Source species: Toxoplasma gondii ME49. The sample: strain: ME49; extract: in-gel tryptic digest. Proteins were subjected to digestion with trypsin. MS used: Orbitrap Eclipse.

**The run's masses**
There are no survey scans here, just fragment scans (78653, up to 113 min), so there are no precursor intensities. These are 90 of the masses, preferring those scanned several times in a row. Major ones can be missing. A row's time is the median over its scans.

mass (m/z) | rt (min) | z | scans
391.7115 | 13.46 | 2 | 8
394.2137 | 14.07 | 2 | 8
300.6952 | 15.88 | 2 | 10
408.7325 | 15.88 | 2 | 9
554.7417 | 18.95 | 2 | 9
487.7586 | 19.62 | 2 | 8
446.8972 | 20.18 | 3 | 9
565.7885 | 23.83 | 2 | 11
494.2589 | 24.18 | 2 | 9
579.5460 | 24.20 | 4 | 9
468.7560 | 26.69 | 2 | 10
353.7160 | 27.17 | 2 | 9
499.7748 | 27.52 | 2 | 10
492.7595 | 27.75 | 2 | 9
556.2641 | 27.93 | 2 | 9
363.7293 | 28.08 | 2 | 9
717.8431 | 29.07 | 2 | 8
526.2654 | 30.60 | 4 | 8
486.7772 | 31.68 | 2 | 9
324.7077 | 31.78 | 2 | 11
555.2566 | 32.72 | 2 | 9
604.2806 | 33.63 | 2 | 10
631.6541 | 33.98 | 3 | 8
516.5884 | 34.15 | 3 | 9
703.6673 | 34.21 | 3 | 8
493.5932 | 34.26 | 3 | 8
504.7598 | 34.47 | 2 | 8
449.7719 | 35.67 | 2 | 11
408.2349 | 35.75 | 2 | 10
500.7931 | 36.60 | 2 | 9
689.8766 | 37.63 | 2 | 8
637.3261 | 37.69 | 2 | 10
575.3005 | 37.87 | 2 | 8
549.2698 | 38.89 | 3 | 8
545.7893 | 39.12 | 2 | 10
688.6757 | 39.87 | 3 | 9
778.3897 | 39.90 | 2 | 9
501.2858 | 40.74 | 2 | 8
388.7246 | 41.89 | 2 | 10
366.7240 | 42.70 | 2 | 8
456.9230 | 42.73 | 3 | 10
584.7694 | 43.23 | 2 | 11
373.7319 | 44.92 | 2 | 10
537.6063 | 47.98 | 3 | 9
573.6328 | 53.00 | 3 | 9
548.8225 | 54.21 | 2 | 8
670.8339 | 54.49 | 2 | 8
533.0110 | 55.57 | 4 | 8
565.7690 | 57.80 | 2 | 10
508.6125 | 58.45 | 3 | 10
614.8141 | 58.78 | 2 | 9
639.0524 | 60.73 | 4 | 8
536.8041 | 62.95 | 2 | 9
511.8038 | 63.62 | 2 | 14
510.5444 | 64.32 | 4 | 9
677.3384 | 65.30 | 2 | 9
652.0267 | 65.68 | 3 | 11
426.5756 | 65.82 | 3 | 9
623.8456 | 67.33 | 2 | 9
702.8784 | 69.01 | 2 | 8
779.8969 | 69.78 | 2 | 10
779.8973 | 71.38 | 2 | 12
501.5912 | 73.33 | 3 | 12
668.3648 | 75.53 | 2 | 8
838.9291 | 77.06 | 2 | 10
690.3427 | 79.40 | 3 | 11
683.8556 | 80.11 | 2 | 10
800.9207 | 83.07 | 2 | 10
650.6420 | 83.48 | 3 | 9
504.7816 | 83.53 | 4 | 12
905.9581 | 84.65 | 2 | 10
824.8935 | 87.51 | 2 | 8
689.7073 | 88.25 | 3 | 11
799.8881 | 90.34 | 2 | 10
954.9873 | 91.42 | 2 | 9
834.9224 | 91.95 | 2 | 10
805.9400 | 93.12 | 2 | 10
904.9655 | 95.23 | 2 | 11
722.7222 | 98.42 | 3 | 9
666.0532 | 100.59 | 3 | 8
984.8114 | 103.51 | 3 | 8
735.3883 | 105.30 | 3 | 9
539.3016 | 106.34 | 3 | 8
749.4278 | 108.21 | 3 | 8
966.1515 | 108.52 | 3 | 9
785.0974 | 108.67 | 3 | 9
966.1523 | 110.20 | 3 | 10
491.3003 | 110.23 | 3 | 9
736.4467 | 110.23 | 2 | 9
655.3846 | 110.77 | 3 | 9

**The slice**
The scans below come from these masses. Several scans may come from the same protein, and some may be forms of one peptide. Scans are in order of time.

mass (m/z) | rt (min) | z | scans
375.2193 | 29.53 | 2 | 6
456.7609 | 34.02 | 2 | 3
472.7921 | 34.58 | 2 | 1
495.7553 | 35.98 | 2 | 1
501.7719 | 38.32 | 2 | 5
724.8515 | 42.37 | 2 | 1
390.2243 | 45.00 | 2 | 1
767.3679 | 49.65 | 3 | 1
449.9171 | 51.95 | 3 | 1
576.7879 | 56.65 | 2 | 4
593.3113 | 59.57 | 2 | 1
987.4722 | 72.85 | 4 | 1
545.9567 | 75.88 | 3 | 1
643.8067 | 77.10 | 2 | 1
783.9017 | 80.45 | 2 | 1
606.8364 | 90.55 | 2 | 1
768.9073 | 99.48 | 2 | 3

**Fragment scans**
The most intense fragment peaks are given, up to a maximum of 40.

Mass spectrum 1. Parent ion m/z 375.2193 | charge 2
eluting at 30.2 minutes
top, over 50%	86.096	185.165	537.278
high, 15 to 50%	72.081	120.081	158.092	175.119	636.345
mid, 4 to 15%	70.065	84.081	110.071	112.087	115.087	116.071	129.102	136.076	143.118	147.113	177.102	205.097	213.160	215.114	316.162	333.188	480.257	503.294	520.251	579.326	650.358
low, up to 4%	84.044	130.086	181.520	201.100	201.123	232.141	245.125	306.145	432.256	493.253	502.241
Rank 1: LVGFTGR
ID confidence: 0.99
Protein: RAP domain-containing protein (TGME49_214750, S8G4E7)
Fragment matches:
  72.081 Imm-V
  86.096 Imm-L/I
  112.087 Imm-R-NH3
  120.081 Imm-F
  158.092 y1-NH3
  175.119 y1
  177.102 GF-CO internal
  185.165 a2
  205.097 GF internal
  213.160 b2
  215.114 y2-NH3
  232.141 y2
  306.145 GFT internal
  316.162 y3-NH3
  333.188 y3
  480.257 y4
  520.251 y5-NH3
  537.278 y5
  636.345 y6

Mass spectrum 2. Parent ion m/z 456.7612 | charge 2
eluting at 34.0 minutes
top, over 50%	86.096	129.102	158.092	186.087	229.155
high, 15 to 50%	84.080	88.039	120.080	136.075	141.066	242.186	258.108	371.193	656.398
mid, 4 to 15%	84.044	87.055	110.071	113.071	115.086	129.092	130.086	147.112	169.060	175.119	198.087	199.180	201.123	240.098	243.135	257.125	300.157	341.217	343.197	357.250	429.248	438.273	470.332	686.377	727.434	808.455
Rank 1: NAAGELKPL
ID confidence: 0.99
Protein: Glutathione peroxidase (Q6GVI0)
Fragment matches:
  84.044 Imm-E-H2O
  84.080 Imm-K-NH3
  86.096 Imm-L/I
  87.055 a1
  158.092 a2
  169.060 b2-NH3
  186.087 b2
  229.155 y2
  240.098 b3-NH3
  242.186 LK internal
  243.135 EL internal
  257.125 b3
  258.108 AGE internal
  300.157 GEL internal
  357.250 y3
  371.193 AGEL internal
  470.332 y4
  656.398 y6
  727.434 y7

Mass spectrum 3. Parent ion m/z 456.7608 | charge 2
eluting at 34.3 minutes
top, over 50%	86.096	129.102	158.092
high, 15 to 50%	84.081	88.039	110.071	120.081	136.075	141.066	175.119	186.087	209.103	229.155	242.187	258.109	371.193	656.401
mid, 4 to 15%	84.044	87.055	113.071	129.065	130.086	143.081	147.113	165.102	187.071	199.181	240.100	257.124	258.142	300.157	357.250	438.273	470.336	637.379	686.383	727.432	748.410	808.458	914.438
Same precursor as scan 2 and at about the same time. The peaks in common include scan 2's b2, b3, y2, y3, y4, y6 and y7.
Rank 1: NAAGELKPL
ID confidence: 0.99
Protein: Glutathione peroxidase (Q6GVI0)
Fragment matches:
  84.044 Imm-E-H2O
  84.081 Imm-K-NH3
  86.096 Imm-L/I
  87.055 a1
  158.092 a2
  186.087 b2
  229.155 y2
  240.100 b3-NH3
  257.124 b3
  258.109 AGE internal
  300.157 GEL internal
  357.250 y3
  371.193 AGEL internal
  470.336 y4
  656.401 y6
  727.432 y7

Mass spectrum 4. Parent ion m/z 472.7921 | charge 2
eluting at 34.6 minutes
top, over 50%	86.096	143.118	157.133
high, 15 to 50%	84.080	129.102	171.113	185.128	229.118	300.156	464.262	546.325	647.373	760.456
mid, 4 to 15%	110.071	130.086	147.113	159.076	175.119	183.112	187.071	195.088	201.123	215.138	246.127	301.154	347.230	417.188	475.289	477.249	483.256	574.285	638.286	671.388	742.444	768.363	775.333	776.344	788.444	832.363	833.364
Rank 1: ALLTAGATVK
ID confidence: 0.99
Protein: RAP domain-containing protein (TGME49_214750, S8G4E7)
Fragment matches:
  84.080 Imm-K-NH3
  86.096 Imm-L/I
  129.102 y1-H2O
  130.086 y1-NH3
  147.113 y1
  157.133 a2
  183.112 TV-H2O internal
  185.128 b2
  201.123 TV internal
  215.138 LT internal
  347.230 y3
  475.289 y5
  546.325 y6
  647.373 y7
  742.444 y8-H2O
  760.456 y8

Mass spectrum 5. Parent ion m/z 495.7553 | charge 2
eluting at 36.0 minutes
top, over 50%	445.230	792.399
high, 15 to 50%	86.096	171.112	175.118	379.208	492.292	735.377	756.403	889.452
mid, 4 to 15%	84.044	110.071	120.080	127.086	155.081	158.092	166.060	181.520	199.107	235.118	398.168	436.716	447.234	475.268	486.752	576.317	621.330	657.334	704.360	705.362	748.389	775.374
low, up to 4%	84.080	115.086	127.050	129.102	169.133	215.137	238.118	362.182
Rank 1: TPGNELGFR
ID confidence: 0.99
Protein: RAP domain-containing protein (TGME49_214750, S8G4E7)
Fragment matches:
  84.044 Imm-E-H2O
  86.096 Imm-L/I
  120.080 Imm-F
  127.086 PG-CO internal
  155.081 PG internal
  158.092 y1-NH3
  171.112 a2
  175.118 y1
  199.107 b2
  238.118 b3-H2O
  362.182 y3-NH3
  379.208 y3
  398.168 PGNE internal
  436.716 y8-NH3^2
  445.230 y8^2
  475.268 y4-NH3
  486.752 prec-H2O^2
  492.292 y4
  621.330 y5
  735.377 y6
  775.374 y7-NH3
  792.399 y7
  889.452 y8

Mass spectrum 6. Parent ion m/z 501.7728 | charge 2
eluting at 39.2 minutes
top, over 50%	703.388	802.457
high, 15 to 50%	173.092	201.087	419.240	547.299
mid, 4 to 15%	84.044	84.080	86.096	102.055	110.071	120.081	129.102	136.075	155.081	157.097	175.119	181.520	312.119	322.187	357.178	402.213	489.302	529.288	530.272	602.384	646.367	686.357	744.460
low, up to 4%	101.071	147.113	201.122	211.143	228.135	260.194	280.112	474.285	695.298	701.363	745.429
Rank 1: AEVGVQPFR
ID confidence: 0.99
Protein: RAP domain-containing protein (TGME49_214750, S8G4E7)
Fragment matches:
  84.044 Imm-E-H2O
  101.071 Imm-Q
  102.055 Imm-E
  120.081 Imm-F
  129.102 VG-CO internal
  157.097 VG internal
  173.092 a2
  175.119 y1
  201.087 b2
  228.135 VQ internal
  322.187 y2
  357.178 b4
  402.213 y3-NH3
  419.240 y3
  529.288 y4-H2O
  530.272 y4-NH3
  547.299 y4
  646.367 y5
  686.357 y6-NH3
  703.388 y6
  802.457 y7

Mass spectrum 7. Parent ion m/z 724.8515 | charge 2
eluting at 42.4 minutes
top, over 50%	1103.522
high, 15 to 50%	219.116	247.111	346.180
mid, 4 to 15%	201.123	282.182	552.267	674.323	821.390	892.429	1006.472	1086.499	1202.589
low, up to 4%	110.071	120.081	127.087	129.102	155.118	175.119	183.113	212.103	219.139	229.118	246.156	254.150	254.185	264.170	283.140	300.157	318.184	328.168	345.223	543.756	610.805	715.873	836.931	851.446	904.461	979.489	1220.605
Rank 1: M[Oxidation]VVPNAFGQNEAR
ID confidence: 0.99
Protein: RAP domain-containing protein (TGME49_214750, S8G4E7)
Fragment matches:
  120.081 Imm-F
  175.119 y1
  183.113 b2-CH4SO
  212.103 PN internal
  219.116 a2
  246.156 y2
  247.111 b2
  282.182 b3-CH4SO
  283.140 PNA internal
  318.184 a3
  328.168 b3-H2O
  346.180 b3
  543.756 y10-NH3^2
  552.267 y10^2
  674.323 y6
  821.390 y7
  892.429 y8
  1006.472 y9
  1086.499 y10-NH3
  1103.522 y10
  1202.589 y11

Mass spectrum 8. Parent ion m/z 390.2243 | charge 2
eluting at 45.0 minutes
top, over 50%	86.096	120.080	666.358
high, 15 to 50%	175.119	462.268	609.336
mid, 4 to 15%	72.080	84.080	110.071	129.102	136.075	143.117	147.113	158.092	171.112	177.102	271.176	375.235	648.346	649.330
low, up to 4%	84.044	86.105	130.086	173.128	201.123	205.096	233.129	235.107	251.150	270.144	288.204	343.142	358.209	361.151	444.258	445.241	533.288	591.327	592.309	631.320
Rank 1: LGFSSLR
ID confidence: 0.99
Protein: RAP domain-containing protein (TGME49_214750, S8G4E7)
Fragment matches:
  86.096 Imm-L/I
  120.080 Imm-F
  143.117 a2
  158.092 y1-NH3
  171.112 b2
  173.128 SL-CO internal
  175.119 y1
  177.102 GF-CO internal
  201.123 SL internal
  205.096 GF internal
  235.107 FS internal
  271.176 y2-NH3
  288.204 y2
  358.209 y3-NH3
  375.235 y3
  444.258 y4-H2O
  445.241 y4-NH3
  462.268 y4
  591.327 y5-H2O
  592.309 y5-NH3
  609.336 y5
  648.346 y6-H2O
  649.330 y6-NH3
  666.358 y6

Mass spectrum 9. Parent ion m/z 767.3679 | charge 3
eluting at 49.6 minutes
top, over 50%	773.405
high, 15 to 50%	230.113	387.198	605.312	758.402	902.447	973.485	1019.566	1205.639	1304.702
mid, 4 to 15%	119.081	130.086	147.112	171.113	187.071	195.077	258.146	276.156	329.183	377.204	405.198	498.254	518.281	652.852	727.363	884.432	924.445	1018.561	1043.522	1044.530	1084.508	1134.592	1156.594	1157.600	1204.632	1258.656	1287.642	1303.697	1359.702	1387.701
Rank 1: LGAPATSEAGSAGEQAEPASLEEK
ID confidence: 0.90
Protein: RAP domain-containing protein (TGME49_214750, S8G4E7)
Fragment matches:
  130.086 y1-NH3
  147.112 y1
  171.113 b2
  187.071 GE internal
  258.146 y2-H2O
  276.156 y2
  405.198 y3
  498.254 PASLE internal
  518.281 y4
  605.312 y5
  727.363 b8
  773.405 y7
  884.432 y8-H2O
  902.447 y8
  924.445 b11-H2O
  973.485 y9
  1084.508 y10-NH3

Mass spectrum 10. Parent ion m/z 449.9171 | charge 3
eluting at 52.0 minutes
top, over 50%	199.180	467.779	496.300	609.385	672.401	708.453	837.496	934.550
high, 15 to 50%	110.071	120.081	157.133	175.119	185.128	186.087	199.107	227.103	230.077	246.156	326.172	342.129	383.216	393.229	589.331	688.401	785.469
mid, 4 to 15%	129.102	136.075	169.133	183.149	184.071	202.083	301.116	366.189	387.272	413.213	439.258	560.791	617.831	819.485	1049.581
Rank 1: LANDPEVLLHAR
ID confidence: 0.99
Protein: RAP domain-containing protein (TGME49_214750, S8G4E7)
Fragment matches:
  110.071 Imm-H
  157.133 a2
  175.119 y1
  185.128 b2
  186.087 AN internal
  199.107 PE-CO internal
  202.083 ND-CO internal
  227.103 PE internal
  230.077 ND internal
  246.156 y2
  301.116 AND internal
  326.172 PEV internal
  342.129 DPE internal
  366.189 y3-NH3
  383.216 y3
  439.258 PEVL internal
  467.779 y8^2
  496.300 y4
  609.385 y5
  617.831 y11^2
  708.453 y6
  819.485 y7-H2O
  837.496 y7
  934.550 y8
  1049.581 y9

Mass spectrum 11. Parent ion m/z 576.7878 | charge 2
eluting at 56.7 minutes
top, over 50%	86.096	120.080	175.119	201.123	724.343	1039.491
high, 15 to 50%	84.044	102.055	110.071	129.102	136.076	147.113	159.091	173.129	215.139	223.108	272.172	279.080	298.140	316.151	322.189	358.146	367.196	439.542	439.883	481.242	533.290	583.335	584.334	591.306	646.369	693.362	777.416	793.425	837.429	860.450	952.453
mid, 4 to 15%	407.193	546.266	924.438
Rank 1: LSDIGWNYGK
ID confidence: 0.99
Protein: Glutathione peroxidase (Q6GVI0)
Fragment matches:
  86.096 Imm-L/I
  129.102 y1-H2O
  136.076 Imm-Y
  147.113 y1
  159.091 Imm-W
  173.129 a2
  201.123 b2
  298.140 b3-H2O
  316.151 b3
  367.196 y3
  481.242 y4
  724.343 y6
  837.429 y7
  952.453 y8
  1039.491 y9

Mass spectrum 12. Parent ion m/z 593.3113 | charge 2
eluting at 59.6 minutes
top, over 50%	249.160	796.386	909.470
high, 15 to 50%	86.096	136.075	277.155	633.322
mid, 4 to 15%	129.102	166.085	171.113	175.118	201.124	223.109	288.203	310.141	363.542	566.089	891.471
Rank 1: YIIYSEELR
ID confidence: 0.99
Protein: RAP domain-containing protein (TGME49_214750, S8G4E7)
Fragment matches:
  86.096 Imm-L/I
  136.075 Imm-Y
  175.118 y1
  249.160 a2
  277.155 b2
  288.203 y2
  633.322 y5
  796.386 y6
  909.470 y7

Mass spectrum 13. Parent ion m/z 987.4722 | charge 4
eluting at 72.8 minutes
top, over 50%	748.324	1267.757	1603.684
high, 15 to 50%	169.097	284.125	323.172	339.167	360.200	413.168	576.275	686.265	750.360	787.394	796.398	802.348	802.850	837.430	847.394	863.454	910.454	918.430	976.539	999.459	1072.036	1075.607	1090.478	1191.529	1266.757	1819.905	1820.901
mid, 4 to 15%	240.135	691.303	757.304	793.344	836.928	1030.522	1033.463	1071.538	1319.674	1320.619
Rank 1: ISHFQHLIVEDQGSVEPAATLAPGEETGDAVGDSEGQR
ID confidence: 0.90
Protein: RAP domain-containing protein (TGME49_214750, S8G4E7)
Fragment matches:
  169.097 PA internal
  240.135 PAA internal
  284.125 PGE internal
  360.200 y3
  413.168 PGEE internal
  576.275 y5
  691.303 y6
  748.324 y7
  787.394 b14-H2O^2
  793.344 y16-H2O^2
  796.398 b14^2
  802.348 y16^2
  802.850 y16^2 M+1
  836.928 b15-H2O^2
  837.430 b15-H2O^2 M+1
  847.394 y8
  863.454 b7
  910.454 b16^2
  918.430 y9
  976.539 b8
  1033.463 y10
  1071.538 b20-H2O^2
  1072.036 b20-NH3^2
  1075.607 b9
  1090.478 y11
  1191.529 y12
  1319.674 b11
  1603.684 y16
  1819.905 b16
  1820.901 b16 M+1

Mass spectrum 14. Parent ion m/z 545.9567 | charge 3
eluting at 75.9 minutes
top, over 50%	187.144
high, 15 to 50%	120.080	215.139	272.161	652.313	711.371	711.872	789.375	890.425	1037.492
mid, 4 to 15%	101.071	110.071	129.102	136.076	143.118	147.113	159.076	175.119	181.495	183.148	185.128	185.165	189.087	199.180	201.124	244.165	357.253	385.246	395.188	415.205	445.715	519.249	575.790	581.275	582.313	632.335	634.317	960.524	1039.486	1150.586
Rank 1: TLSALIFTHAMTSSR
ID confidence: 0.99
Protein: RAP domain-containing protein (TGME49_214750, S8G4E7)
Fragment matches:
  110.071 Imm-H
  120.080 Imm-F
  159.076 SA internal
  175.119 y1
  185.128 AL internal
  187.144 a2
  189.087 TS internal
  201.124 LS internal
  215.139 b2
  272.161 LSA internal
  385.246 LSAL internal
  395.188 y7^2
  445.715 y8^2
  519.249 y9^2
  575.790 y10^2
  581.275 y5
  632.335 y11^2
  652.313 y6
  711.371 y13^2
  711.872 y13^2 M+1
  789.375 y7
  890.425 y8
  1037.492 y9
  1150.586 y10

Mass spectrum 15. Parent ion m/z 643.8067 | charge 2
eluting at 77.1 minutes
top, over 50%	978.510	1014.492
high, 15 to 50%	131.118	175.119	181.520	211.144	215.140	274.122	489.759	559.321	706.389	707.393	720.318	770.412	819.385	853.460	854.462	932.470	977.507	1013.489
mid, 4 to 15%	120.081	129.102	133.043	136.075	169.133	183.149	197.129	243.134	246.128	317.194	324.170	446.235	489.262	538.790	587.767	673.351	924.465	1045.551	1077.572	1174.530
Rank 1: LC[Carbamidomethyl]C[Carbamidomethyl]FFLEAAR
ID confidence: 0.99
Protein: RAP domain-containing protein (TGME49_214750, S8G4E7)
Fragment matches:
  120.081 Imm-F
  133.043 Imm-C(cam)
  175.119 y1
  246.128 a2
  274.122 b2
  317.194 y3
  446.235 y4
  559.321 y5
  706.389 y6
  853.460 y7
  1013.489 y8

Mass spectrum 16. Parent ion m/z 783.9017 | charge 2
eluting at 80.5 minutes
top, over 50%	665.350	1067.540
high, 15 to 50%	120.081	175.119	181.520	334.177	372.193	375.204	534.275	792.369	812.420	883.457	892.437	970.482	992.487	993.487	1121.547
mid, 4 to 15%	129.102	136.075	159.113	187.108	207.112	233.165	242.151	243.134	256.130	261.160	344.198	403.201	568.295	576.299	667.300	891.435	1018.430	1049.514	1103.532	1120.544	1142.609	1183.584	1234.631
Rank 1: SVFLQTVSELC[Carbamidomethyl]QR
ID confidence: 0.99
Protein: RAP domain-containing protein (TGME49_214750, S8G4E7)
Fragment matches:
  120.081 Imm-F
  159.113 a2
  175.119 y1
  187.108 b2
  334.177 b3
  576.299 y4
  792.369 y6
  891.435 y7
  992.487 y8
  1120.544 y9

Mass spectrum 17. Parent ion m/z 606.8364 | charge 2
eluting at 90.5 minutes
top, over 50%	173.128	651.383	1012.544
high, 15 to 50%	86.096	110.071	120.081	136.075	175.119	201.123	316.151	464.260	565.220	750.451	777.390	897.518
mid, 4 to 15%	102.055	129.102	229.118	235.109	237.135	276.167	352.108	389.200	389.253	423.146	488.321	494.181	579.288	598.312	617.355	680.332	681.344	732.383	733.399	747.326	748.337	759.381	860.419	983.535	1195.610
Rank 1: SIDFVYVLTR
ID confidence: 0.99
Protein: RAP domain-containing protein (TGME49_214750, S8G4E7)
Fragment matches:
  86.096 Imm-L/I
  120.081 Imm-F
  136.075 Imm-Y
  173.128 a2
  175.119 y1
  201.123 b2
  229.118 ID internal
  276.167 y2
  316.151 b3
  389.253 y3
  488.321 y4
  651.383 y5
  750.451 y6
  897.518 y7
  1012.544 y8

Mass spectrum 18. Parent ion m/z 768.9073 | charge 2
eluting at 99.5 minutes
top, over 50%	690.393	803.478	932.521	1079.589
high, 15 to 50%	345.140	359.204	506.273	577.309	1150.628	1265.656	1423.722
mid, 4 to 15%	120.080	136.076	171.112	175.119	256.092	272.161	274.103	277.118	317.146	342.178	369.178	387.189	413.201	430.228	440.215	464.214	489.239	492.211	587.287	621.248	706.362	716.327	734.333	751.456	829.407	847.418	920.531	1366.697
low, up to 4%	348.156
Rank 1: IGTDAFEILAFPSR
ID confidence: 0.99
Protein: Glutathione peroxidase (Q6GVI0)
Fragment matches:
  120.080 Imm-F
  171.112 b2
  175.119 y1
  256.092 GTD-H2O internal
  272.161 b3
  274.103 GTD internal
  277.118 FE internal
  342.178 y3-NH3
  345.140 GTDA internal
  348.156 AFE internal
  359.204 y3
  369.178 b4-H2O
  387.189 b4
  440.215 b5-H2O
  506.273 y4
  577.309 y5
  587.287 b6-H2O
  690.393 y6
  716.327 b7-H2O
  734.333 b7
  803.478 y7
  829.407 b8-H2O
  847.418 b8
  932.521 y8
  1079.589 y9
  1150.628 y10
  1265.656 y11
  1366.697 y12
  1423.722 y13

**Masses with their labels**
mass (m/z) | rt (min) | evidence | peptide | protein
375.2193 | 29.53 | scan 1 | LVGFTGR | RAP domain-containing protein (S8G4E7)
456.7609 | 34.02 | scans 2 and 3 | NAAGELKPL | Glutathione peroxidase (Q6GVI0)
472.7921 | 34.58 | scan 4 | ALLTAGATVK | RAP domain-containing protein (S8G4E7)
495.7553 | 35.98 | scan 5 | TPGNELGFR | RAP domain-containing protein (S8G4E7)
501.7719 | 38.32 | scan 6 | AEVGVQPFR | RAP domain-containing protein (S8G4E7)
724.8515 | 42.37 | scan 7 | M[Oxidation]VVPNAFGQNEAR | RAP domain-containing protein (S8G4E7)
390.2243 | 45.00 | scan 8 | LGFSSLR | RAP domain-containing protein (S8G4E7)
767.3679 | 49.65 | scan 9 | LGAPATSEAGSAGEQAEPASLEEK | RAP domain-containing protein (S8G4E7)
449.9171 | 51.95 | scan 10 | LANDPEVLLHAR | RAP domain-containing protein (S8G4E7)
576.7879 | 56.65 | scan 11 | LSDIGWNYGK | Glutathione peroxidase (Q6GVI0)
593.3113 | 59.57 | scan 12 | YIIYSEELR | RAP domain-containing protein (S8G4E7)
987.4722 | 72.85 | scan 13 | ISHFQHLIVEDQGSVEPAATLAPGEETGDAVGDSEGQR | RAP domain-containing protein (S8G4E7)
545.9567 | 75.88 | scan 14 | TLSALIFTHAMTSSR | RAP domain-containing protein (S8G4E7)
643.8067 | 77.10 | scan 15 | LC[Carbamidomethyl]C[Carbamidomethyl]FFLEAAR | RAP domain-containing protein (S8G4E7)
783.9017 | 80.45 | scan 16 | SVFLQTVSELC[Carbamidomethyl]QR | RAP domain-containing protein (S8G4E7)
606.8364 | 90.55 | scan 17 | SIDFVYVLTR | RAP domain-containing protein (S8G4E7)
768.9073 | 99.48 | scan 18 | IGTDAFEILAFPSR | Glutathione peroxidase (Q6GVI0)

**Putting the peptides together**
- Scans 1, 4, 5, 6, 7, 8, 9, 10, 12, 13, 14, 15, 16 and 17: 14 peptides of RAP domain-containing protein (TGME49_214750, S8G4E7). These scans cover residues 380-401, 411-434, 468-476, 565-618, 669-694, 719-725, 782-796, 871-880, 929-938 and 1044-1052 of its 1108 residues.
- Scans 2, 3, 11 and 18: 3 peptides of Glutathione peroxidase (Q6GVI0). These scans cover residues 119-132, 195-204 and 244-252 of its 252 residues.